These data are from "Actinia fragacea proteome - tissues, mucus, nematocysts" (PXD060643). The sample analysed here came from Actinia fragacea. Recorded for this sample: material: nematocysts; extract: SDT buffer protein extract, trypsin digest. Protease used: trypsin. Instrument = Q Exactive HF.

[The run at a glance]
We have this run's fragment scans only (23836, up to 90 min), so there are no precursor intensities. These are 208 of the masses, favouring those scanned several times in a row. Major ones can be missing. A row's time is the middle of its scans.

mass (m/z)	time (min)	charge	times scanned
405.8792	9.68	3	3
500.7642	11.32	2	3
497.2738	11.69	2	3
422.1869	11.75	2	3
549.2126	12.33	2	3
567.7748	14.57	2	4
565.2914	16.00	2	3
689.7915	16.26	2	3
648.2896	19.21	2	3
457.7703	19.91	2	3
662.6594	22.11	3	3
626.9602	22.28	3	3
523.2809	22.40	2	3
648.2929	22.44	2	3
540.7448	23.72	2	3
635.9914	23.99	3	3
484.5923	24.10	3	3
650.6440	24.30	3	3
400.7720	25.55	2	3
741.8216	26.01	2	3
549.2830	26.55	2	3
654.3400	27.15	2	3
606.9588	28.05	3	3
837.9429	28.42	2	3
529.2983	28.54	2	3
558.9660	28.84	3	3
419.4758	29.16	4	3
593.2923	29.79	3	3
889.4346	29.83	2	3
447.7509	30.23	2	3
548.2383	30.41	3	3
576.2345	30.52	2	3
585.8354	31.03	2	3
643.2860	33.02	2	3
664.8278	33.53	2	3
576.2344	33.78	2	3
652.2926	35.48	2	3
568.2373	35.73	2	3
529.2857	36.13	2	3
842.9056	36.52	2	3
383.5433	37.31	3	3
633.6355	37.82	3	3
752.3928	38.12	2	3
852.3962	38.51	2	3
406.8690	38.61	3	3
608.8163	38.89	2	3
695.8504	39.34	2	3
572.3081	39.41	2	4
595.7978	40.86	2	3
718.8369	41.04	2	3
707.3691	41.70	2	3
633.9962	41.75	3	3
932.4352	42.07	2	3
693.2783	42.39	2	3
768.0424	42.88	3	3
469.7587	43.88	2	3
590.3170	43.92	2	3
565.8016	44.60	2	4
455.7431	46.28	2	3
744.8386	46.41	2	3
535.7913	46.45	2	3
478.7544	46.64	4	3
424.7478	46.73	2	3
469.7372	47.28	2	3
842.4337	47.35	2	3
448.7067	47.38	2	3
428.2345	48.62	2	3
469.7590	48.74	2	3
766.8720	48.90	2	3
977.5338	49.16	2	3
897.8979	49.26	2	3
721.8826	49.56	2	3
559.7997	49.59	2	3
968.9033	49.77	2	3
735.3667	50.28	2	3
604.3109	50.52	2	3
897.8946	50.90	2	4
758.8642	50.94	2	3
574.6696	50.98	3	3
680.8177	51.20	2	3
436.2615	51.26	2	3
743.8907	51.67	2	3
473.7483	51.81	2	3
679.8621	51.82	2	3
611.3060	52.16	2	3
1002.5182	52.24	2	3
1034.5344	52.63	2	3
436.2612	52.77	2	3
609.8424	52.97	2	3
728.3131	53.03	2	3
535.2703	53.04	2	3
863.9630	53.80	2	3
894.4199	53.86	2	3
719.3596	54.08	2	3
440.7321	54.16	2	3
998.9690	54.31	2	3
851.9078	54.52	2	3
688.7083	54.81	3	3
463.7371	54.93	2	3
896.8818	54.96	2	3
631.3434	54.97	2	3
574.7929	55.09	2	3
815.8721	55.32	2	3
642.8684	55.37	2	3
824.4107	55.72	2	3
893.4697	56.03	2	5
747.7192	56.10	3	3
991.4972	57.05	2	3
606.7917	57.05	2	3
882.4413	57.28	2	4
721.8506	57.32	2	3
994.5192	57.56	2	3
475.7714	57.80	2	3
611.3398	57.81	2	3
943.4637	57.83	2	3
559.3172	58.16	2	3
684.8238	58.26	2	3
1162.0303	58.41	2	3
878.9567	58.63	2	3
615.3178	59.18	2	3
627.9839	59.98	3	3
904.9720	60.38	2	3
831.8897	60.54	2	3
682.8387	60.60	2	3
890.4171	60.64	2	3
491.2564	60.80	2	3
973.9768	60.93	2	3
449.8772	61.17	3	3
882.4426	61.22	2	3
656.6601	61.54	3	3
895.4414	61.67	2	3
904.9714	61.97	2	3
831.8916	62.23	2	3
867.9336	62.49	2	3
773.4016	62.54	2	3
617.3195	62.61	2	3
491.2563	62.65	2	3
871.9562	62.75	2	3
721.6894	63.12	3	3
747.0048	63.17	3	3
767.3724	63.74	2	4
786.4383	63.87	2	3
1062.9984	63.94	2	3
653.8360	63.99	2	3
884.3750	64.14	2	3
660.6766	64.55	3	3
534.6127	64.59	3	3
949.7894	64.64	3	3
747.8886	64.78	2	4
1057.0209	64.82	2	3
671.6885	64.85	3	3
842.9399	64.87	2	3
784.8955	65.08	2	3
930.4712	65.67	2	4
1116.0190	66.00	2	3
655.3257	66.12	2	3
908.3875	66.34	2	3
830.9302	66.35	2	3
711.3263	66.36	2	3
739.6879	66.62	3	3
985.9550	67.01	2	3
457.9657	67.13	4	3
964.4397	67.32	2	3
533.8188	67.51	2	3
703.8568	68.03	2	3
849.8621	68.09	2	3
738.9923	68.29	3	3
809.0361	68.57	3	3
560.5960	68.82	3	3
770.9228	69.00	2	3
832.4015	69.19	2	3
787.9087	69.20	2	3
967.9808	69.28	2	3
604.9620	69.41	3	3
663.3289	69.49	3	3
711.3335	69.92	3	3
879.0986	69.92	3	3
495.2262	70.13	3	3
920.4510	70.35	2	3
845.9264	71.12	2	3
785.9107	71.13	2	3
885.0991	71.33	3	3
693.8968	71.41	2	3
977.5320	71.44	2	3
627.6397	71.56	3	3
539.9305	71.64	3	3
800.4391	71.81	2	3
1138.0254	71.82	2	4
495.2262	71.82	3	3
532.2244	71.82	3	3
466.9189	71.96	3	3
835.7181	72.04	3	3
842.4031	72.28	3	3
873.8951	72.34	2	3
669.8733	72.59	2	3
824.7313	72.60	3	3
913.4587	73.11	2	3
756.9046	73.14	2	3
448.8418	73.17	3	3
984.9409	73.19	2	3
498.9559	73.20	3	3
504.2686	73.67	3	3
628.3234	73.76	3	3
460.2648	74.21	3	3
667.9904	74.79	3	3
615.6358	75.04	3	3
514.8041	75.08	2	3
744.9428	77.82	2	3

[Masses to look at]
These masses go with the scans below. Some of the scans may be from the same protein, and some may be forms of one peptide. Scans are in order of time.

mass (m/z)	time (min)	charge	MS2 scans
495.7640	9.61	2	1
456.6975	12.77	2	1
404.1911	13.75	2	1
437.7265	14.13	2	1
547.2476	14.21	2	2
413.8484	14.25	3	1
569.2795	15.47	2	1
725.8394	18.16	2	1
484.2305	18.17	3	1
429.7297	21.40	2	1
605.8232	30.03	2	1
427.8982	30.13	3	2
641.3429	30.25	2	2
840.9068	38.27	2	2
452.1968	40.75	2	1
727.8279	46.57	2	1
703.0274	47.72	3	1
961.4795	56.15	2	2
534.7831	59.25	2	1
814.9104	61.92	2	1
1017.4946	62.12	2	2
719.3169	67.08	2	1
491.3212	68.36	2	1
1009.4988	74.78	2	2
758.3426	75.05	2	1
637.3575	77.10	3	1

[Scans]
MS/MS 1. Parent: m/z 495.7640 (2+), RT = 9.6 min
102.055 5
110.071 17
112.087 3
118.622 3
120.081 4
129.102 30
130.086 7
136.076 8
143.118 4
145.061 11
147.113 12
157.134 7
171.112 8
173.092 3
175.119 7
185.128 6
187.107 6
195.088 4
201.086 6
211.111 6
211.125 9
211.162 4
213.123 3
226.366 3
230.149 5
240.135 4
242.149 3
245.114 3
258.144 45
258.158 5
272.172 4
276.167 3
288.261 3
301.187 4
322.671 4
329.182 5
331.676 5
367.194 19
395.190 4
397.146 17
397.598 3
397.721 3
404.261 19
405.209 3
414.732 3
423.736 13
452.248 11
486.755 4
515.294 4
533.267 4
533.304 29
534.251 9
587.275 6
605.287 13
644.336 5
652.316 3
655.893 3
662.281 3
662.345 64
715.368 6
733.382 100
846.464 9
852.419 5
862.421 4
Suggested sequence: SGLAEETRK (secure)
Protein: Hemicentin-1-like (LOC116296164, A0A6P8I5H0, Actinia tenebrosa)
Marked peaks:
imm E 102.055
imm R-NH3 112.087
y1-H2O+ 129.102
y1-NH3+ 130.086
internal GL-CO 143.118
b2+ 145.061
y1+ 147.113
internal LA-CO 157.134
internal GL 171.112
internal AE-CO 173.092
internal LA 185.128
internal AE 201.086
a3+ 230.149
b3-H2O+ 240.135
internal GLA 242.149
b3+ 258.144
internal TR 258.158
a4+ 301.187
y5-H2O++ 322.671
b4+ 329.182
y5++ 331.676
y6++ 367.194
y3+ 404.261
y7-H2O++ 414.732
y7++ 423.736
y8++ 452.248
prec-H2O++ 486.755
y4-H2O+ 515.294
y4+ 533.304
y5-H2O+ 644.336
y5+ 662.345
y6-H2O+ 715.368
y6+ 733.382
y7+ 846.464

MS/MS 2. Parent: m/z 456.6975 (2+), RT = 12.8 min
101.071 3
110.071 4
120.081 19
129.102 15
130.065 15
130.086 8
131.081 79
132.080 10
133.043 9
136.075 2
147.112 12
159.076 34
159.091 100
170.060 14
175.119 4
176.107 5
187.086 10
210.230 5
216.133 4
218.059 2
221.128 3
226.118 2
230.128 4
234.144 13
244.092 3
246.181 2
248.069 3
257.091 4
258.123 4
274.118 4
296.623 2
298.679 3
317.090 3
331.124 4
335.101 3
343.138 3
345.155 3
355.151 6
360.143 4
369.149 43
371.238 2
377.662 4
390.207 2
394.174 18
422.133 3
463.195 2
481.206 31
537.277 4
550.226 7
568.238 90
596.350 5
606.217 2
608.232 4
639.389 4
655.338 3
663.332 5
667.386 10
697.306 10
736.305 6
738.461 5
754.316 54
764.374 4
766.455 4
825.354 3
Suggested sequence: SAWSSC[+57.0215]SK (secure)
Protein: Hemicentin-1-like (LOC116296164, A0A6P8I5H0, Actinia tenebrosa)
Marked peaks:
y1-H2O+ 129.102
y1-NH3+ 130.086
a2+ 131.081
imm C(cam) 133.043
y1+ 147.112
b2+ 159.076
imm W 159.091
y2-H2O+ 216.133
internal AW-CO 230.128
y2+ 234.144
internal SC[+57.0215] 248.069
internal AW 258.123
internal WS 274.118
internal SSC[+57.0215]-H2O 317.090
internal SSC[+57.0215] 335.101
b3+ 345.155
y6-NH3++ 369.149
y6++ 377.662
y3+ 394.174
internal SSC[+57.0215]S 422.133
y4-H2O+ 463.195
y4+ 481.206
y5-H2O+ 550.226
y5+ 568.238
y6-H2O+ 736.305
y6+ 754.316
y7+ 825.354

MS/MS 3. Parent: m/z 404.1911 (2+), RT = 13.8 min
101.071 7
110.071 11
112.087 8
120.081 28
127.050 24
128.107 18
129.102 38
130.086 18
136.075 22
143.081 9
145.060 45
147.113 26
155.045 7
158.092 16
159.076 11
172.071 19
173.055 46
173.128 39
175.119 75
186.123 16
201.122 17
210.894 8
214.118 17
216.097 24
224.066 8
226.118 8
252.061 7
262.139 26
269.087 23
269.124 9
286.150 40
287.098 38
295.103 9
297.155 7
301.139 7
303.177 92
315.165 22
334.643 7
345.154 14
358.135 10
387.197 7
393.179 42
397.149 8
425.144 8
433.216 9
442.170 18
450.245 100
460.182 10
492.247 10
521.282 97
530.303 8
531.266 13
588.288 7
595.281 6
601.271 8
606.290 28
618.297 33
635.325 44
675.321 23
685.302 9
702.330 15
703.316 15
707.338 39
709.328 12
Suggested sequence: DGNAFQR (secure)
Protein: Hemicentin-1-like (LOC116296164, A0A6P8I5H0, Actinia tenebrosa)
Marked peaks:
imm Q 101.071
imm R-NH3 112.087
imm F 120.081
a2+ 145.060
b2-H2O+ 155.045
y1-NH3+ 158.092
internal GN 172.071
b2+ 173.055
y1+ 175.119
b3-H2O+ 269.087
y2-NH3+ 286.150
b3+ 287.098
y2+ 303.177
b4+ 358.135
y3-NH3+ 433.216
y3+ 450.245
y4+ 521.282
y5-NH3+ 618.297
y5+ 635.325
y6-NH3+ 675.321

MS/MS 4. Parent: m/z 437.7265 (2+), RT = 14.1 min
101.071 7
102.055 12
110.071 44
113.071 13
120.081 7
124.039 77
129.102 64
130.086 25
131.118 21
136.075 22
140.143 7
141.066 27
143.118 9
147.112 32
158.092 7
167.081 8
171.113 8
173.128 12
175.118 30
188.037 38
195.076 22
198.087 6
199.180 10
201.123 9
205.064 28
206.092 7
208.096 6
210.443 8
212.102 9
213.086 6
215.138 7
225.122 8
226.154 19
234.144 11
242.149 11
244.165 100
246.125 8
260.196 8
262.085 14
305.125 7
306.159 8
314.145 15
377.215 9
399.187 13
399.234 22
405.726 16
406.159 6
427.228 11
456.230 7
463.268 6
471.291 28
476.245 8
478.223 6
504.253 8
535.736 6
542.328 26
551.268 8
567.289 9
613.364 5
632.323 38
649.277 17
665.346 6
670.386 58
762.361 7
Suggested sequence: GM[+15.9949]GAAGGIPK (secure)
Protein: Hemicentin-1-like (LOC116296164, A0A6P8I5H0, Actinia tenebrosa)
Marked peaks:
y1-H2O+ 129.102
y1-NH3+ 130.086
b2-CH4SO+ 141.066
y1+ 147.112
b3-CH4SO+ 198.087
b2+ 205.064
y2-H2O+ 226.154
y2+ 244.165
b3+ 262.085
prec-CH4SO++ 405.726
y5+ 471.291
y6+ 542.328
b8-CH4SO+ 567.289
y7+ 613.364
y8+ 670.386

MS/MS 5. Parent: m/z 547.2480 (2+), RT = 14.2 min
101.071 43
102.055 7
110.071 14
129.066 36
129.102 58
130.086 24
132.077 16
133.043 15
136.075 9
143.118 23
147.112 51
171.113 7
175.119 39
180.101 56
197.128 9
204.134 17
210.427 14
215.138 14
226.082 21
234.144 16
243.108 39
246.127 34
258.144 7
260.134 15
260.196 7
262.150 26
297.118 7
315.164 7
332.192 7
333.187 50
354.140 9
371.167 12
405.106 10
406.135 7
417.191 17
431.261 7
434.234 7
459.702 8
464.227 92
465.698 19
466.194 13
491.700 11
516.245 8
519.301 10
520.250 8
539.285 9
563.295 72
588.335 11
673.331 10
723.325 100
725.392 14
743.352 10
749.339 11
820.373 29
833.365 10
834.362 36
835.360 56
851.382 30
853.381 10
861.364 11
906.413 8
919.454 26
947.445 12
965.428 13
Suggested sequence: GANQC[+57.0215]VMASR (secure)
Protein: Ribokinase (LOC116291087, A0A6P8HC99, Actinia tenebrosa)
Marked peaks:
a2+ 101.071
b2+ 129.066
imm C(cam) 133.043
y1+ 175.119
b3-NH3+ 226.082
b3+ 243.108
y2+ 262.150
y3+ 333.187
b4-NH3+ 354.140
b4+ 371.167
y7-H2O++ 417.191
y4+ 464.227
y5+ 563.295
y6+ 723.325
y7-NH3+ 834.362
y7+ 851.382
y8+ 965.428

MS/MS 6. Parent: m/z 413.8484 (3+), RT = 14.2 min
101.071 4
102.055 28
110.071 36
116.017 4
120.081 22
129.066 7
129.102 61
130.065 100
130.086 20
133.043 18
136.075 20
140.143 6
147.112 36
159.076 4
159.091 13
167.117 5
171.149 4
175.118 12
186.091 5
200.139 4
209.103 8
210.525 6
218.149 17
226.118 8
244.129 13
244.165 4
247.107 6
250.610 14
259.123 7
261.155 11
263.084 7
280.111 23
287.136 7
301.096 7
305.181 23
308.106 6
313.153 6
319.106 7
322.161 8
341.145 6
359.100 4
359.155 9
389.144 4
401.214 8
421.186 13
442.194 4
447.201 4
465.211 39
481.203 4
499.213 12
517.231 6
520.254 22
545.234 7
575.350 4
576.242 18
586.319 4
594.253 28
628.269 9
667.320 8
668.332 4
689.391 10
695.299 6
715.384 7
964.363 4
Suggested sequence: KDDWTEC[+57.0215]SAK (secure)
Protein: Hemicentin-1-like (LOC116296164, A0A6P8I5H0, Actinia tenebrosa)
Marked peaks:
imm E 102.055
y1-H2O+ 129.102
y1-NH3+ 130.086
imm C(cam) 133.043
y1+ 147.112
imm W 159.091
y2-H2O+ 200.139
y2+ 218.149
b2-H2O+ 226.118
b2+ 244.129
internal C[+57.0215]SA-H2O 301.096
y3+ 305.181
internal C[+57.0215]SA 319.106
b3-H2O+ 341.145
b3+ 359.155
y4-H2O+ 447.201
y4+ 465.211
b4+ 545.234
y5-H2O+ 576.242
y5+ 594.253
b5-H2O+ 628.269
y6+ 695.299

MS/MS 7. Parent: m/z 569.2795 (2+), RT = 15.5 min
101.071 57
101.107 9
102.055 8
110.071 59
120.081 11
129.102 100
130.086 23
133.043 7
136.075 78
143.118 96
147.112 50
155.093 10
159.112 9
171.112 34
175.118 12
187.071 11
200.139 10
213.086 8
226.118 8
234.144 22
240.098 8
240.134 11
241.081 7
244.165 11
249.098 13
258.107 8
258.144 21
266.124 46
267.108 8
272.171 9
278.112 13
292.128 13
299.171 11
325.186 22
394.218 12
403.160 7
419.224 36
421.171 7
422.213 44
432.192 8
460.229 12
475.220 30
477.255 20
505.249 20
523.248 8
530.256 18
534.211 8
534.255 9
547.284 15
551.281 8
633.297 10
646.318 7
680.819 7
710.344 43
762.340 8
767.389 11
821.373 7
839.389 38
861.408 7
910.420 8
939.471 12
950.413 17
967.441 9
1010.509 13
Suggested sequence: GLQEYQGQSK (secure)
Protein: Vesicle-trafficking protein SEC22b (LOC116308260, A0A6P8JDB1, Actinia tenebrosa)
Marked peaks:
imm Q 101.071
imm K 101.107
imm E 102.055
y1-H2O+ 129.102
y1-NH3+ 130.086
imm Y 136.075
a2+ 143.118
y1+ 147.112
b2+ 171.112
y2+ 234.144
internal QE-H2O 240.098
internal QE 258.107
internal YQ 292.128
b3+ 299.171
internal QEY-H2O 403.160
y4+ 419.224
internal QEY 421.171
y8-H2O++ 475.220
y5-NH3+ 530.256
internal LQEY 534.255
y5+ 547.284
y6+ 710.344
y7-H2O+ 821.373
y7+ 839.389
y8-NH3+ 950.413
y8+ 967.441

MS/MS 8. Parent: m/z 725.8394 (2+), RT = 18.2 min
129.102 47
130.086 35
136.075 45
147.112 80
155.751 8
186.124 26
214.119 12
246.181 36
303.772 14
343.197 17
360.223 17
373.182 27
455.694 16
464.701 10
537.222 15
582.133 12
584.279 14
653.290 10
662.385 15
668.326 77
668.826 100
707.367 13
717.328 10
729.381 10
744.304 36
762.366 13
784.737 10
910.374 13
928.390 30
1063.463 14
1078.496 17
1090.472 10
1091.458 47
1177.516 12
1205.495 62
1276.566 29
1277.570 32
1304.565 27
Suggested sequence: DTRPNC[+57.0215]PSYNVK (secure)
Protein: Hemicentin-1-like (LOC116296164, A0A6P8I5H0, Actinia tenebrosa)
Marked peaks:
y1-H2O+ 129.102
y1-NH3+ 130.086
imm Y 136.075
y1+ 147.112
internal NV-CO 186.124
internal NV 214.119
y2+ 246.181
y3-NH3+ 343.197
y3+ 360.223
b3+ 373.182
b8-H2O++ 455.694
b8++ 464.701
b9-H2O++ 537.222
b5+ 584.279
y11++ 668.326
y11++ isotope 668.826
y6+ 707.367
prec-NH3++ 717.328
b6+ 744.304
b8-H2O+ 910.374
b8+ 928.390
a9+ 1063.463
y9+ 1078.496
b9+ 1091.458
b10+ 1205.495
a11+ 1276.566
a11+ isotope 1277.570
b11+ 1304.565

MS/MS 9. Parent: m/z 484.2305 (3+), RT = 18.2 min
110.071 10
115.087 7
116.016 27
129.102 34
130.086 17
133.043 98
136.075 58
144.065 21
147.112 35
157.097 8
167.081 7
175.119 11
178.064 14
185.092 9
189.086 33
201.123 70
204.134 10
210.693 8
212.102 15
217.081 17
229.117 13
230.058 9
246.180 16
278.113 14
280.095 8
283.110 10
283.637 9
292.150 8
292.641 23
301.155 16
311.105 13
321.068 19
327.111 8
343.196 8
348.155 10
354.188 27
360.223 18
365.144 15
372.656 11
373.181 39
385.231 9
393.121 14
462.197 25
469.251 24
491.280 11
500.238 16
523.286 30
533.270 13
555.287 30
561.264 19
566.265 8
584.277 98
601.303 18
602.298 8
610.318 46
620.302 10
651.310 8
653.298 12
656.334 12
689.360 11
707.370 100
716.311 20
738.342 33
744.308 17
Same neutral mass as scan 8, in a different charge state and at about the same time. Shared peaks include that scan's b3+, b5+, b6+, y1+, y2+, y3+ and y6+.
Suggested sequence: DTRPNC[+57.0215]PSYNVK (secure)
Protein: Hemicentin-1-like (LOC116296164, A0A6P8I5H0, Actinia tenebrosa)
Marked peaks:
y1-H2O+ 129.102
y1-NH3+ 130.086
imm C(cam) 133.043
imm Y 136.075
y1+ 147.112
internal PS-CO 157.097
internal PS-H2O 167.081
internal PS 185.092
a2+ 189.086
internal PN 212.102
b2+ 217.081
y2+ 246.180
internal YN 278.113
b5-H2O++ 283.637
b5++ 292.641
y3-NH3+ 343.196
internal PSY 348.155
y6++ 354.188
y3+ 360.223
internal SYN 365.144
b6++ 372.656
b3+ 373.181
internal PSYN 462.197
internal TRPN 469.251
y4+ 523.286
internal PSYNV 561.264
b5-H2O+ 566.265
b5+ 584.277
y5+ 610.318
y6-H2O+ 689.360
y6+ 707.370
a6+ 716.311
b6+ 744.308

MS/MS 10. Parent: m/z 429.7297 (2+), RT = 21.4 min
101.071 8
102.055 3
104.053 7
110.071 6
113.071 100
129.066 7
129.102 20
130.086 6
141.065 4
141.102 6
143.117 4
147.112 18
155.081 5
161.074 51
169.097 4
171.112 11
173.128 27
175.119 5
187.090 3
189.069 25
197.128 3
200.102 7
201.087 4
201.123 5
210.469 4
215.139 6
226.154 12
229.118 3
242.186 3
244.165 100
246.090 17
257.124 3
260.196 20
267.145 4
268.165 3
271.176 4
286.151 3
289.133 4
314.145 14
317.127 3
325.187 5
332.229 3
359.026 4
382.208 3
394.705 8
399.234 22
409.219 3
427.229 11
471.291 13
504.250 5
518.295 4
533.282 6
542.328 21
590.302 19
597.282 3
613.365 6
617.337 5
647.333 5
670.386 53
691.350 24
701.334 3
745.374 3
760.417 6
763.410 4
Against scan 4, this peptide measures about 15.99 Da lighter. Shared peaks include that scan's y1+, y2+, y5+, y6+, y7+ and y8+. Shifted by that mass: scan 4's b2+ to 189.069, b3+ to 246.090.
Suggested sequence: GMGAAGGIPK (secure)
Protein: Hemicentin-1-like (LOC116296164, A0A6P8I5H0, Actinia tenebrosa)
Marked peaks:
internal GA-CO 101.071
imm M 104.053
internal GA 129.066
y1-H2O+ 129.102
y1-NH3+ 130.086
internal GI-CO 143.117
y1+ 147.112
a2+ 161.074
internal GI 171.112
b2+ 189.069
internal GAA 200.102
y2-H2O+ 226.154
y2+ 244.165
b3+ 246.090
internal GAAG 257.124
internal GIP 268.165
a4+ 289.133
b4+ 317.127
internal GGIP 325.187
y5+ 471.291
y6+ 542.328
b8-H2O+ 597.282
y7+ 613.365
y8+ 670.386

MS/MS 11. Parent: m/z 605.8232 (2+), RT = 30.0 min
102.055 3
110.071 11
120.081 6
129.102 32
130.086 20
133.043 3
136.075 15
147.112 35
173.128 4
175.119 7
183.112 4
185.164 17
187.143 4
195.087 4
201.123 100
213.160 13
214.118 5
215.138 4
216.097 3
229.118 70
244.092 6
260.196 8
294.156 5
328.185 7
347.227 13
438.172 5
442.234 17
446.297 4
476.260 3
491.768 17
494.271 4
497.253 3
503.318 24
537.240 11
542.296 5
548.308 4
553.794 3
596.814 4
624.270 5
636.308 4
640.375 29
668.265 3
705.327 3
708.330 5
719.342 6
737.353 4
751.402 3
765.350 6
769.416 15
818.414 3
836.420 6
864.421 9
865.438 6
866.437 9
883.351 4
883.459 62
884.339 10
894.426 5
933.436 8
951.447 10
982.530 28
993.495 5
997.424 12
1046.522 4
Suggested sequence: DLVNEHGVSIK (secure)
Protein: Hemicentin-1-like (LOC116296164, A0A6P8I5H0, Actinia tenebrosa)
Marked peaks:
imm E 102.055
imm H 110.071
y1-H2O+ 129.102
y1-NH3+ 130.086
y1+ 147.112
internal LV-CO 185.164
internal HG 195.087
a2+ 201.123
internal LV 213.160
internal VN 214.118
internal NE-CO 216.097
b2+ 229.118
internal NE 244.092
y2+ 260.196
internal HGV 294.156
b3+ 328.185
y3+ 347.227
internal NEHG 438.172
y4+ 446.297
y9++ 491.768
y5+ 503.318
y10++ 548.308
prec-H2O++ 596.814
y6+ 640.375
b6+ 708.330
a7+ 737.353
y7-H2O+ 751.402
b7+ 765.350
y7+ 769.416
a8+ 836.420
b8+ 864.421
y8-NH3+ 866.437
y8+ 883.459
b9-H2O+ 933.436
b9+ 951.447
y9+ 982.530
b10-H2O+ 1046.522

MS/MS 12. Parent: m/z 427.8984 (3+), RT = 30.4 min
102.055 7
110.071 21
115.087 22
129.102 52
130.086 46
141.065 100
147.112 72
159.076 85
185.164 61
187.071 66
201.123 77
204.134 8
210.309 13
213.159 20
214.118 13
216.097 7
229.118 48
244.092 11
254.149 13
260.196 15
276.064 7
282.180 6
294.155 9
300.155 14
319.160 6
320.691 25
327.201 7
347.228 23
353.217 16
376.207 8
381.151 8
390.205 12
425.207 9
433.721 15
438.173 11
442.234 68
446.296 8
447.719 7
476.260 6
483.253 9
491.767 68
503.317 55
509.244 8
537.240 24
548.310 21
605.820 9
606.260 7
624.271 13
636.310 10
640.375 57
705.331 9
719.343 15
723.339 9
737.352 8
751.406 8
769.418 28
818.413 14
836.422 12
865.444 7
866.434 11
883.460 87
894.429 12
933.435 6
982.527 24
Against scan 11, the neutral mass is about 71.04 Da heavier. The peaks in common include that scan's y4+, y5+, y6+, y7+, y8+, y9+, y9++ and y10++. Moved by the same mass: that scan's b2+ to 300.155 (b3+ here).
Suggested sequence: ADLVNEHGVSIK (secure)
Protein: Hemicentin-1-like (LOC116296164, A0A6P8I5H0, Actinia tenebrosa)
Marked peaks:
imm E 102.055
imm H 110.071
y1-H2O+ 129.102
y1-NH3+ 130.086
y1+ 147.112
a2+ 159.076
internal LV-CO 185.164
b2+ 187.071
internal SI 201.123
internal LV 213.159
internal VN 214.118
internal NE-CO 216.097
internal DL 229.118
internal NE 244.092
y2+ 260.196
internal HGV 294.155
b3+ 300.155
y6++ 320.691
internal LVN 327.201
y3+ 347.228
y7-H2O++ 376.207
internal NEH 381.151
y8-NH3++ 433.721
internal NEHG 438.173
y8++ 442.234
y4+ 446.296
y9-NH3++ 483.253
y9++ 491.767
y5+ 503.317
y10++ 548.310
y11++ 605.820
y6+ 640.375
y7-H2O+ 751.406
y7+ 769.418
y8-H2O+ 865.444
y8-NH3+ 866.434
y8+ 883.460
y9+ 982.527

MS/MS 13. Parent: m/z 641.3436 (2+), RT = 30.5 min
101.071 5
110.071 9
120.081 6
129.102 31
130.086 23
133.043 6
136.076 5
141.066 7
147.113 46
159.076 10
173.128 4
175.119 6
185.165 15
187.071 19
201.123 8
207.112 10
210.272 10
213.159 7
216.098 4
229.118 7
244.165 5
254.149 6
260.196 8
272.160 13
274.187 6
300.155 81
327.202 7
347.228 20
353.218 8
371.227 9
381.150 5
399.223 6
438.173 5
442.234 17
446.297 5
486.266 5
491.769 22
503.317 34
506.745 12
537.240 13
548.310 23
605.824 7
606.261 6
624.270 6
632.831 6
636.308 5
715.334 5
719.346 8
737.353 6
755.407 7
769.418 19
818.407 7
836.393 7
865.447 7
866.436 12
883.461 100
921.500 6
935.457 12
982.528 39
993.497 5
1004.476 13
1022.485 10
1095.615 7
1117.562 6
The same neutral mass as scan 12, in a different charge state and at about the same time. Recurring here: scan 12's y5+, y7+, y8+, y8++, y9+, y9++, y10++ and y11++.
Suggested sequence: ADLVNEHGVSIK (secure)
Protein: Hemicentin-1-like (LOC116296164, A0A6P8I5H0, Actinia tenebrosa)
Marked peaks:
imm H 110.071
y1-H2O+ 129.102
y1-NH3+ 130.086
y1+ 147.113
a2+ 159.076
internal SI-CO 173.128
internal LV-CO 185.165
b2+ 187.071
internal SI 201.123
internal LV 213.159
internal DL 229.118
y2+ 260.196
a3+ 272.160
b3+ 300.155
internal LVN 327.202
y3+ 347.228
a4+ 371.227
internal NEH 381.150
b4+ 399.223
internal NEHG 438.173
y8++ 442.234
y4+ 446.297
y9++ 491.769
y5+ 503.317
y10++ 548.310
y11++ 605.824
prec-NH3++ 632.831
y7+ 769.418
b8+ 836.393
y8-H2O+ 865.447
y8-NH3+ 866.436
y8+ 883.461
b9+ 935.457
y9+ 982.528
b10-H2O+ 1004.476
b10+ 1022.485
y10+ 1095.615
b11-H2O+ 1117.562

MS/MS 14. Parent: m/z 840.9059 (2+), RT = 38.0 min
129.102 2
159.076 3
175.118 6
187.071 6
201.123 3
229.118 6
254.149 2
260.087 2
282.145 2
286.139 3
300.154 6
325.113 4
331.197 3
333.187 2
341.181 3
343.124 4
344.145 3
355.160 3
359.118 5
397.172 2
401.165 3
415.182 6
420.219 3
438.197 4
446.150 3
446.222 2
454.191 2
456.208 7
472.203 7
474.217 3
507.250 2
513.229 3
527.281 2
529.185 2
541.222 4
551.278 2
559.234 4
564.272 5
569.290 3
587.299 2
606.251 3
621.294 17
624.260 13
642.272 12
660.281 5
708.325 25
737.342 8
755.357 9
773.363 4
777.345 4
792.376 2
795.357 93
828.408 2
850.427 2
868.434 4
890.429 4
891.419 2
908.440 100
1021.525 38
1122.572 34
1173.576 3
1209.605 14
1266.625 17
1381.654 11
Suggested sequence: ADLDGSTIISSGGSSSAR (secure)
Protein: Hemicentin-1-like (LOC116296164, A0A6P8I5H0, Actinia tenebrosa)
Marked peaks:
a2+ 159.076
y1+ 175.118
b2+ 187.071
internal IS 201.123
internal DL 229.118
internal DGS 260.087
b3-H2O+ 282.145
internal LDG 286.139
b3+ 300.154
y3+ 333.187
internal DLD 344.145
b4-H2O+ 397.172
internal DLDG 401.165
b4+ 415.182
y4+ 420.219
b5-H2O+ 454.191
b5+ 472.203
y5+ 507.250
b6-H2O+ 541.222
b6+ 559.234
y6+ 564.272
y7+ 621.294
b7-H2O+ 642.272
b7+ 660.281
y8+ 708.325
b8-H2O+ 755.357
b8+ 773.363
y9-H2O+ 777.345
y9+ 795.357
b9-H2O+ 868.434
y10-H2O+ 890.429
y10-NH3+ 891.419
y10+ 908.440
y11+ 1021.525
y12+ 1122.572
y13+ 1209.605
y14+ 1266.625
y15+ 1381.654

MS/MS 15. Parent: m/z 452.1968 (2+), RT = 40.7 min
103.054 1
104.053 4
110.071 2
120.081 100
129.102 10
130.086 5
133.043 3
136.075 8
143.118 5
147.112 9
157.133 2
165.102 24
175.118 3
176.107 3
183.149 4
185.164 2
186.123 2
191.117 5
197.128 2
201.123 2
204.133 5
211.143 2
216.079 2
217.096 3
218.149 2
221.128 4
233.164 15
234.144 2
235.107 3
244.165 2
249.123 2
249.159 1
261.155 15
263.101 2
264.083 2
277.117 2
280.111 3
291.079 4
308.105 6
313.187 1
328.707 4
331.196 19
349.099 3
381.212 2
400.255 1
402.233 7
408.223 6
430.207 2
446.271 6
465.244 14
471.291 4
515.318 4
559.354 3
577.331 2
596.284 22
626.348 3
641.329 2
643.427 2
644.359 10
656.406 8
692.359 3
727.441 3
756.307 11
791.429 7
Suggested sequence: FC[+57.0215]MGFGGK (secure)
Protein: Ribokinase (LOC116291087, A0A6P8HC99, Actinia tenebrosa)
Marked peaks:
imm M 104.053
imm F 120.081
y1-H2O+ 129.102
y1-NH3+ 130.086
imm C(cam) 133.043
y1+ 147.112
y2-H2O+ 186.123
y2+ 204.133
y3+ 261.155
a2+ 280.111
b2+ 308.105
internal C[+57.0215]MG 349.099
y4+ 408.223
y5+ 465.244
y6+ 596.284
y7+ 756.307

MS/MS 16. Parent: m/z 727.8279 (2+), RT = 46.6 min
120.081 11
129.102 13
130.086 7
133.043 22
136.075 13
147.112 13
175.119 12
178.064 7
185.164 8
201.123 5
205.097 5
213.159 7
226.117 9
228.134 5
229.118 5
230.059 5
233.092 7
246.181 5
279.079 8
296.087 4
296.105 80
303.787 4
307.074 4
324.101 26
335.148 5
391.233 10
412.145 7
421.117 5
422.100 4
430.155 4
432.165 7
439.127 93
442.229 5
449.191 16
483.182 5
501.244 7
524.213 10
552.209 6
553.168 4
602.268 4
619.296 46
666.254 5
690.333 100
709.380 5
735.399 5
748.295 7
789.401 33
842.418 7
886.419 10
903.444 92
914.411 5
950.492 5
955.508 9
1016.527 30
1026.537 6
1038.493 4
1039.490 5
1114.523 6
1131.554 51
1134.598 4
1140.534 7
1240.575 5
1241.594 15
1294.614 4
Suggested sequence: C[+57.0215]YDINVAGINC[+57.0215]R (secure)
Protein: Uncharacterized protein LOC116307204 isoform X1 (LOC116307204, A0A6P8J5M8, Actinia tenebrosa)
Marked peaks:
a1+ 133.043
imm Y 136.075
y1+ 175.119
internal DI-CO 201.123
internal IN 228.134
internal DI 229.118
a2+ 296.105
b2+ 324.101
y2+ 335.148
b3-H2O+ 421.117
y3-NH3+ 432.165
b3+ 439.127
internal DINV 442.229
y3+ 449.191
a4+ 524.213
b4+ 552.209
y5-NH3+ 602.268
y5+ 619.296
b5+ 666.254
y6+ 690.333
b6-NH3+ 748.295
y7+ 789.401
y8-NH3+ 886.419
y8+ 903.444
y9+ 1016.527
y10-NH3+ 1114.523
y10+ 1131.554
y11+ 1294.614

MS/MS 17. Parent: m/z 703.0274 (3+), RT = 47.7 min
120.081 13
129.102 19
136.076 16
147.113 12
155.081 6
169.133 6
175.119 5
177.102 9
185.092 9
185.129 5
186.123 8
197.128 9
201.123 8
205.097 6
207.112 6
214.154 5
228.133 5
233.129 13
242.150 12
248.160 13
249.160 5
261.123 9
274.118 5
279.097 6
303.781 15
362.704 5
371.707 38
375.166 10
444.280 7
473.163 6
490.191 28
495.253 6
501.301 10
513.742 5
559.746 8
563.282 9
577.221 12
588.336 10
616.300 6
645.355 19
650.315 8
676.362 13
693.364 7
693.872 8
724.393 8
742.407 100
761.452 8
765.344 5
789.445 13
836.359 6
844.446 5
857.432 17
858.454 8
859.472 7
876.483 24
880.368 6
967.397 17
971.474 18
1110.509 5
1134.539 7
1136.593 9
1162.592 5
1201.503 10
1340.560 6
Suggested sequence: GKVDYILSPYNDPGSGPVTK (secure)
Protein: Hemicentin-1-like (LOC116296164, A0A6P8I5H0, Actinia tenebrosa)
Marked peaks:
y1-H2O+ 129.102
imm Y 136.076
y1+ 147.113
internal PG 155.081
internal PV-CO 169.133
internal SP 185.092
b2+ 186.123
internal PV 197.128
internal LS 201.123
internal PY-CO 233.129
y5-H2O++ 242.150
y2+ 248.160
internal PY 261.123
internal DY 279.097
y8-H2O++ 362.704
y8++ 371.707
internal PYN 375.166
y4+ 444.280
internal PYND 490.191
internal PGSGPV 495.253
y5+ 501.301
b5+ 563.282
y6+ 588.336
y12++ 616.300
y7+ 645.355
b6+ 676.362
y8-H2O+ 724.393
y8+ 742.407
a7+ 761.452
b7+ 789.445
y9+ 857.432
b8+ 876.483
y10+ 971.474
y11+ 1134.539
b10+ 1136.593

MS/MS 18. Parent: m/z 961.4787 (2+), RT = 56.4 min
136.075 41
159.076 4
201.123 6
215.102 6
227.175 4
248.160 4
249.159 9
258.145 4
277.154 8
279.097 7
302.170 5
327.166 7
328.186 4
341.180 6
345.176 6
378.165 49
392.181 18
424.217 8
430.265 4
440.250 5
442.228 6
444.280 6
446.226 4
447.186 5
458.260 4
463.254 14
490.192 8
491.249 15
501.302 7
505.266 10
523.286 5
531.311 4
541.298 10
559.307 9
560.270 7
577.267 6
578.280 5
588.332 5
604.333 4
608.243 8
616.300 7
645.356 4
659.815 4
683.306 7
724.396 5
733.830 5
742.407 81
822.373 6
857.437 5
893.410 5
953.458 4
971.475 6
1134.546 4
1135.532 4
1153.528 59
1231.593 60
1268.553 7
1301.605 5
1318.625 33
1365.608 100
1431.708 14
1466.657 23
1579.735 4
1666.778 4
Compared with scan 17, the neutral mass is about 185.12 Da lighter. Recurring here: scan 17's y5+, y6+, y7+, y8+, y9+, y10+, y11+ and y12++. Shifted by that mass: that scan's b5+ to 378.165 (b3+ here), b6+ to 491.249 (b4+ here), b7+ to 604.333 (b5+ here).
Suggested sequence: VDYILSPYNDPGSGPVTK (secure)
Protein: Hemicentin-1-like (LOC116296164, A0A6P8I5H0, Actinia tenebrosa)
Marked peaks:
imm Y 136.075
internal LS 201.123
b2+ 215.102
internal IL 227.175
y2+ 248.160
internal YI-CO 249.159
internal YI 277.154
internal DY 279.097
internal SGPV 341.180
b3+ 378.165
internal DYI 392.181
y4+ 444.280
a4+ 463.254
internal PYND 490.192
b4+ 491.249
y5+ 501.302
internal DYIL 505.266
y6+ 588.332
b5+ 604.333
y12++ 616.300
y7+ 645.356
y13++ 659.815
y8-H2O+ 724.396
y8+ 742.407
y9+ 857.437
y10-H2O+ 953.458
y10+ 971.475
y11+ 1134.546
y12+ 1231.593
y13-NH3+ 1301.605
y13+ 1318.625
y14+ 1431.708
Apparently also in the isolation window: TGVSLTPDPYATISC[+57.0215]EGR (2+), giving b2+ 159.076, b3+ 258.145, b4+ 345.176, b5+ 458.260, b6+ 559.307, y5+ 608.243, y7+ 822.373, y8+ 893.410, y10+ 1153.528, y11+ 1268.553, y12+ 1365.608, y13+ 1466.657, y14+ 1579.735, y15+ 1666.778

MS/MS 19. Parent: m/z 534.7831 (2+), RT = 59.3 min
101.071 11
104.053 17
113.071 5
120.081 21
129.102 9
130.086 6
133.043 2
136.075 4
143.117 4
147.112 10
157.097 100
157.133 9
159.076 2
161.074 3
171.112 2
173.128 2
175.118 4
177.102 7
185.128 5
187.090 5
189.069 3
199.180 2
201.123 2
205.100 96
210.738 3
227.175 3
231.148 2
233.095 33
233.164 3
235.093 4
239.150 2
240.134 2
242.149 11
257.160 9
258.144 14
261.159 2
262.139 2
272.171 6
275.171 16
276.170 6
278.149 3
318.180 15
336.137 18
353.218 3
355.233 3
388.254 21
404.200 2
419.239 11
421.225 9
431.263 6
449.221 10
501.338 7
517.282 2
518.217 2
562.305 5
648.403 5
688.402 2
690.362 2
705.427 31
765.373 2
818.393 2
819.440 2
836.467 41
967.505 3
Suggested sequence: TMMGFILQK (secure)
Protein: Hemicentin-1-like (LOC116296164, A0A6P8I5H0, Actinia tenebrosa)
Marked peaks:
imm Q 101.071
imm M 104.053
imm F 120.081
y1-H2O+ 129.102
y1-NH3+ 130.086
y1+ 147.112
internal MG-CO 161.074
internal MG 189.069
internal IL-CO 199.180
a2+ 205.100
internal IL 227.175
b2+ 233.095
internal FI-CO 233.164
internal LQ 242.149
y2-H2O+ 257.160
y2-NH3+ 258.144
internal FI 261.159
y2+ 275.171
internal GFI 318.180
a3+ 336.137
y6++ 353.218
internal ILQ 355.233
y3+ 388.254
internal GFIL 431.263
internal MGFI 449.221
y4+ 501.338
y5+ 648.403
y6-NH3+ 688.402
y6+ 705.427
y7-NH3+ 819.440
y7+ 836.467
y8+ 967.505

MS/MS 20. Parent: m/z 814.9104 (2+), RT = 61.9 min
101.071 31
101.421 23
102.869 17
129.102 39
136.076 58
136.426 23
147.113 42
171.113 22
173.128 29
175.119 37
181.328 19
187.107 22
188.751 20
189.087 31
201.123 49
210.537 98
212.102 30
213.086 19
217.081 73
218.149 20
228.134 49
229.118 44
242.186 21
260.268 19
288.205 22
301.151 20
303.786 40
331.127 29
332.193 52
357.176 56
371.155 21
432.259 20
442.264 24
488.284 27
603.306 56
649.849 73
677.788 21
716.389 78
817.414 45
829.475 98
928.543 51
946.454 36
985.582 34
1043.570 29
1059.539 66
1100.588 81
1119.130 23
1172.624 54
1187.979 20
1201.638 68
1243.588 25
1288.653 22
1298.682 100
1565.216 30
Suggested sequence: SENPTGDVLLDEALR (secure)
Protein: Golgi phosphoprotein 3-like (LOC116294632, A0A6P8HRD2, Actinia tenebrosa)
Marked peaks:
y1+ 175.119
a2+ 189.087
b2+ 217.081
y2+ 288.205
b3+ 331.127
internal PTGD 371.155
y4+ 488.284
y5+ 603.306
y12++ 649.849
y6+ 716.389
y7+ 829.475
y8+ 928.543
y9+ 1043.570
y10+ 1100.588
y11+ 1201.638
y12+ 1298.682

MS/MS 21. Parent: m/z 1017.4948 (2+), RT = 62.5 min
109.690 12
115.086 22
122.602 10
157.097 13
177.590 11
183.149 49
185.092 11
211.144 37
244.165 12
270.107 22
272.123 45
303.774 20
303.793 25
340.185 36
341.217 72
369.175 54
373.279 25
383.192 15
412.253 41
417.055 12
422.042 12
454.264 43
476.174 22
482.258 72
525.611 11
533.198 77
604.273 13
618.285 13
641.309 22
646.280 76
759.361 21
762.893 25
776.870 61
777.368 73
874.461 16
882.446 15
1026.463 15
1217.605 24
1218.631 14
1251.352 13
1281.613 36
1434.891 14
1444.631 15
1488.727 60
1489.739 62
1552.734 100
Suggested sequence: VGDPLPSSPM[+15.9949]YVFTDAPPK (secure)
Protein: Hemicentin-1-like (LOC116296164, A0A6P8I5H0, Actinia tenebrosa)
Marked peaks:
b2+ 157.097
y2+ 244.165
internal GDP 270.107
b3+ 272.123
y3+ 341.217
b4+ 369.175
internal GDPL 383.192
y4+ 412.253
a5+ 454.264
b5+ 482.258
y11++ 641.309
y14++ 776.870
y14++ isotope 777.368
y8+ 874.461
y11+ 1281.613
y14-CH4SO+ 1488.727
y14-CH4SO+ isotope 1489.739
y14+ 1552.734

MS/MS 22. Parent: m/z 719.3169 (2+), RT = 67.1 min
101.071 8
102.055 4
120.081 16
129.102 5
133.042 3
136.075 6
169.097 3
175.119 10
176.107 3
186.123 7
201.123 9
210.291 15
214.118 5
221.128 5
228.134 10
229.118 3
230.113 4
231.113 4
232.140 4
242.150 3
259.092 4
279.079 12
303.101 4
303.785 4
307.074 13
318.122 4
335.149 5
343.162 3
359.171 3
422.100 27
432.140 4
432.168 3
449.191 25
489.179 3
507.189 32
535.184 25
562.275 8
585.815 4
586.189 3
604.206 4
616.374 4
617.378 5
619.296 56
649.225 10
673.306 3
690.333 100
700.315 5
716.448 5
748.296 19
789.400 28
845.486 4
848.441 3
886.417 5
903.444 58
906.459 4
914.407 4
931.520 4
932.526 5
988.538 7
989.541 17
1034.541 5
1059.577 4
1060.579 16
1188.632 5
Compared with scan 16, the neutral mass is about 17.02 Da lighter. The peaks in common include that scan's y1+, y2+, y3+, y5+, y6+, y7+ and y8+. Moved by the same mass: that scan's b2+ to 307.074, b3+ to 422.100, b4+ to 535.184, b5+ to 649.225.
Suggested sequence: C[+39.9949]YDINVAGINC[+57.0215]R (favoured)
Protein: Uncharacterized protein LOC116307204 isoform X1 (LOC116307204, A0A6P8J5M8, Actinia tenebrosa), if the peptide is right
Marked peaks:
imm C(cam) 133.042
imm Y 136.075
y1+ 175.119
internal NV-CO 186.123
internal DI-CO 201.123
internal NV 214.118
internal IN 228.134
internal DI 229.118
internal AGI 242.150
a2+ 279.079
b2+ 307.074
y2-NH3+ 318.122
y2+ 335.149
internal DIN 343.162
b3+ 422.100
y3-NH3+ 432.168
y3+ 449.191
a4+ 507.189
b4+ 535.184
y4+ 562.275
y5+ 619.296
b5+ 649.225
y6-NH3+ 673.306
y6+ 690.333
b6+ 748.296
y7+ 789.400
y8-NH3+ 886.417
y8+ 903.444

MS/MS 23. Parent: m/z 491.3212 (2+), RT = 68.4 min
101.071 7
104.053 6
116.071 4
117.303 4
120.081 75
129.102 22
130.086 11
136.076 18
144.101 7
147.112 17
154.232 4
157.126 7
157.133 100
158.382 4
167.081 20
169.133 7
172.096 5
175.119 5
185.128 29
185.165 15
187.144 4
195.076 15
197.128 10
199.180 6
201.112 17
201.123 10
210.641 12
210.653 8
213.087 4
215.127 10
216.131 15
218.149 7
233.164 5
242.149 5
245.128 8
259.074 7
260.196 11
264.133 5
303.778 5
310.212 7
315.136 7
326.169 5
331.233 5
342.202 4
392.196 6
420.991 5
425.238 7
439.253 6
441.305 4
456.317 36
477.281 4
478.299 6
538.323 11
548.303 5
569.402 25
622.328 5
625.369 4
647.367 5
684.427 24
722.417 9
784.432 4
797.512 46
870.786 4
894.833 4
Suggested sequence: AILDLPVLK (secure)
Protein: Uncharacterized protein LOC116307204 isoform X1 (LOC116307204, A0A6P8J5M8, Actinia tenebrosa)
Marked peaks:
y1-H2O+ 129.102
y1-NH3+ 130.086
y1+ 147.112
a2+ 157.133
b2+ 185.128
y2+ 260.196
internal LPV 310.212
internal DLP 326.169
internal ILD 342.202
internal DLPV 425.238
internal LDLP 439.253
y4+ 456.317
y5+ 569.402
y6+ 684.427
y7+ 797.512

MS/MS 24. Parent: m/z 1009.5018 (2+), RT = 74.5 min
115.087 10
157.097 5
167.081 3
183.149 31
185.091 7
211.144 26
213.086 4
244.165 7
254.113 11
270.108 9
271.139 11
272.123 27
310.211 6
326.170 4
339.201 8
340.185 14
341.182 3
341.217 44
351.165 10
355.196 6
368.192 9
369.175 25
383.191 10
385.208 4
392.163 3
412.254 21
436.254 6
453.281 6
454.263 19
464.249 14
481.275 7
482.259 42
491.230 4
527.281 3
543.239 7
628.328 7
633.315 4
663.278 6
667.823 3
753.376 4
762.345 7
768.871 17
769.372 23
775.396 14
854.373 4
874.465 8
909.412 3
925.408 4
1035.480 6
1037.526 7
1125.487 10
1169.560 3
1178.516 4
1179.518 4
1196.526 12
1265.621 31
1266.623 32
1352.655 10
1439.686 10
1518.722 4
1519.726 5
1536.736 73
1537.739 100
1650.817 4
Relative to scan 21, the neutral mass is about 15.99 Da lighter. Shared peaks include that scan's b2+, b3+, b4+, b5+, y2+, y3+, y4+ and y8+. Moved by the same mass, divided by the ion's charge: that scan's y11+ to 1265.621, y11++ to 633.315, y14+ to 1536.736, y14++ to 768.871.
Suggested sequence: VGDPLPSSPMYVFTDAPPK (secure)
Protein: Hemicentin-1-like (LOC116296164, A0A6P8I5H0, Actinia tenebrosa)
Marked peaks:
b2+ 157.097
internal PS-H2O 167.081
internal PL-CO 183.149
internal PS 185.091
internal PL 211.144
internal DP 213.086
y2+ 244.165
b3-H2O+ 254.113
internal GDP 270.108
b3+ 272.123
internal DPL 326.170
a4+ 341.182
y3+ 341.217
b4-H2O+ 351.165
b4+ 369.175
internal GDPL 383.191
internal LPSS 385.208
internal PMY 392.163
y4+ 412.254
a5+ 454.263
b5-H2O+ 464.249
b5+ 482.259
internal PMYV 491.230
y5+ 527.281
y6+ 628.328
y11++ 633.315
internal PSSPMY 663.278
y12-H2O++ 667.823
b8+ 753.376
y14++ 768.871
y14++ isotope 769.372
y7+ 775.396
y8+ 874.465
y9+ 1037.526
y11+ 1265.621
y11+ isotope 1266.623
y12+ 1352.655
y13+ 1439.686
y14-H2O+ 1518.722
y14-H2O+ isotope 1519.726
y14+ 1536.736
y14+ isotope 1537.739

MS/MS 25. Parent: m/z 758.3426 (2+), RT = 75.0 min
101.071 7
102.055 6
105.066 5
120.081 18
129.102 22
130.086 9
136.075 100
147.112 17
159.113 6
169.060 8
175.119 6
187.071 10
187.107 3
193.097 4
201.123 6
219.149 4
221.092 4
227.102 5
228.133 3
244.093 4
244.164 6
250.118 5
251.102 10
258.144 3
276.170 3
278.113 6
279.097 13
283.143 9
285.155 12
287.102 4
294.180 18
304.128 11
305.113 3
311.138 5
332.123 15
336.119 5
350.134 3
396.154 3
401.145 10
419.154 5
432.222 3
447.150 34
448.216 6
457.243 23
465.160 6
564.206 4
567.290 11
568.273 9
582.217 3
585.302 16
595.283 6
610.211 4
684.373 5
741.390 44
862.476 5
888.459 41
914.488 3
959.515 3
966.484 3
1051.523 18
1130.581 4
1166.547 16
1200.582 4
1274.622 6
Suggested sequence: Q[+0.9840]GYDYFGVQYFK (secure)
Protein: Hemicentin-1-like (LOC116296164, A0A6P8I5H0, Actinia tenebrosa)
Marked peaks:
imm Q 101.071
a1+ 102.055
imm F 120.081
y1-H2O+ 129.102
y1-NH3+ 130.086
imm Y 136.075
y1+ 147.112
b2-H2O+ 169.060
b2+ 187.071
internal GY-CO 193.097
internal GY 221.092
internal VQ 228.133
internal YD-CO 251.102
y2-H2O+ 276.170
internal YD 279.097
internal YF-CO 283.143
internal GVQ 285.155
y2+ 294.180
internal YF 311.138
b3-H2O+ 332.123
internal GYD 336.119
b3+ 350.134
internal FGVQ 432.222
b4-H2O+ 447.150
internal GVQY 448.216
y3+ 457.243
b4+ 465.160
y4-H2O+ 567.290
y4-NH3+ 568.273
y4+ 585.302
b5-H2O+ 610.211
y5+ 684.373
y6+ 741.390
y7+ 888.459
y8+ 1051.523
y9+ 1166.547

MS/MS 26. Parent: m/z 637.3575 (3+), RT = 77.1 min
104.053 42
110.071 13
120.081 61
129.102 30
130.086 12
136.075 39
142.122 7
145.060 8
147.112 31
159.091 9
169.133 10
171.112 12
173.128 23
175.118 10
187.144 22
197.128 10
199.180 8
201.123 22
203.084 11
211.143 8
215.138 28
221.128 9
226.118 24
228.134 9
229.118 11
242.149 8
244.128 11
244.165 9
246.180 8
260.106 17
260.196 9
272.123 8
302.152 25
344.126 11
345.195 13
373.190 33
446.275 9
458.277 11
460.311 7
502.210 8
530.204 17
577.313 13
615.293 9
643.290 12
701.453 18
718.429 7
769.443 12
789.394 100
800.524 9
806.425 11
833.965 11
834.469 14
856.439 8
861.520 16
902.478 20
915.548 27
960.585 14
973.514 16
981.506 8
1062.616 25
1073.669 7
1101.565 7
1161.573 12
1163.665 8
Suggested sequence: GSVEVNNHLVGALFQVVK (uncertain); else GSVEVNNHLVGAIFQVVK (uncertain)
Protein: Hemicentin-1-like (LOC116296164, A0A6P8I5H0, Actinia tenebrosa)
Marked peaks for the first candidate:
imm H 110.071
imm F 120.081
y1-H2O+ 129.102
y1-NH3+ 130.086
b2+ 145.060
y1+ 147.112
y3++ 173.128
b3-H2O+ 226.118
internal VGA 228.134
internal GAL 242.149
b3+ 244.128
y2+ 246.180
y14++ 769.443
y15++ 833.965
y15++ isotope 834.469
y8+ 861.520
y9+ 960.585
y10+ 1073.669

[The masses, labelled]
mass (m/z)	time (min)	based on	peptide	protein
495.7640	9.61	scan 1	SGLAEETRK	Hemicentin-1-like (A0A6P8I5H0)
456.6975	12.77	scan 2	SAWSSC[+57.0215]SK	Hemicentin-1-like (A0A6P8I5H0)
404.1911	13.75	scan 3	DGNAFQR	Hemicentin-1-like (A0A6P8I5H0)
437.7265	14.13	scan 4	GM[+15.9949]GAAGGIPK	Hemicentin-1-like (A0A6P8I5H0)
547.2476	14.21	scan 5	GANQC[+57.0215]VMASR	Ribokinase (A0A6P8HC99)
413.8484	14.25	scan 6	KDDWTEC[+57.0215]SAK	Hemicentin-1-like (A0A6P8I5H0)
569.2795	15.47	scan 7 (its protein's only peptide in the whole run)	GLQEYQGQSK	Vesicle-trafficking protein SEC22b (A0A6P8JDB1) (rests on one peptide)
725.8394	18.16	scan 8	DTRPNC[+57.0215]PSYNVK	Hemicentin-1-like (A0A6P8I5H0)
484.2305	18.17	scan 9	DTRPNC[+57.0215]PSYNVK	Hemicentin-1-like (A0A6P8I5H0)
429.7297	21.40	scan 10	GMGAAGGIPK	Hemicentin-1-like (A0A6P8I5H0)
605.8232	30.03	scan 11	DLVNEHGVSIK	Hemicentin-1-like (A0A6P8I5H0)
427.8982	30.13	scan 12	ADLVNEHGVSIK	Hemicentin-1-like (A0A6P8I5H0)
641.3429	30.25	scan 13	ADLVNEHGVSIK	Hemicentin-1-like (A0A6P8I5H0)
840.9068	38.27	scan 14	ADLDGSTIISSGGSSSAR	Hemicentin-1-like (A0A6P8I5H0)
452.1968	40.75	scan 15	FC[+57.0215]MGFGGK	Ribokinase (A0A6P8HC99)
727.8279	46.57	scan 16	C[+57.0215]YDINVAGINC[+57.0215]R	Uncharacterized protein LOC116307204 isoform X1 (A0A6P8J5M8)
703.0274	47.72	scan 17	GKVDYILSPYNDPGSGPVTK	Hemicentin-1-like (A0A6P8I5H0)
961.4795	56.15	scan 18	VDYILSPYNDPGSGPVTK	Hemicentin-1-like (A0A6P8I5H0)
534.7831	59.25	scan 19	TMMGFILQK	Hemicentin-1-like (A0A6P8I5H0)
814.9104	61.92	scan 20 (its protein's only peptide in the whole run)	SENPTGDVLLDEALR	Golgi phosphoprotein 3-like (A0A6P8HRD2) (rests on one peptide)
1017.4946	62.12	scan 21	VGDPLPSSPM[+15.9949]YVFTDAPPK	Hemicentin-1-like (A0A6P8I5H0)
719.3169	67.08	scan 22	C[+39.9949]YDINVAGINC[+57.0215]R (uncertain)	Uncharacterized protein LOC116307204 isoform X1 (A0A6P8J5M8), if the peptide is right
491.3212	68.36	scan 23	AILDLPVLK	Uncharacterized protein LOC116307204 isoform X1 (A0A6P8J5M8)
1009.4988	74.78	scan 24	VGDPLPSSPMYVFTDAPPK	Hemicentin-1-like (A0A6P8I5H0)
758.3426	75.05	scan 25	Q[+0.9840]GYDYFGVQYFK	Hemicentin-1-like (A0A6P8I5H0)
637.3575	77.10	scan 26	GSVEVNNHLVGALFQVVK (I or L uncertain)	Hemicentin-1-like (A0A6P8I5H0)

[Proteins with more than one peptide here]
- Scans 1, 2, 3, 4, 6, 8, 9, 10, 11, 12, 13, 14, 17, 18, 19, 21, 24, 25 and 26: 15 peptides of Hemicentin-1-like (LOC116296164, A0A6P8I5H0, Actinia tenebrosa). These scans cover residues 65-76, 117-126, 141-152, 236-243, 269-277, 304-331, 358-366, 433-452, 490-508, 576-593, 735-746 and 775-781 of its 894 residues.
- Scans 5 and 15: 2 peptides of Ribokinase (LOC116291087, A0A6P8HC99, Actinia tenebrosa). These scans cover residues 39-56 of its 326 residues.
- Scans 16 and 23: 2 peptides of Uncharacterized protein LOC116307204 isoform X1 (LOC116307204, A0A6P8J5M8, Actinia tenebrosa). These scans cover residues 247-258 and 1300-1308 of its 1364 residues. Scan 22 may belong here too.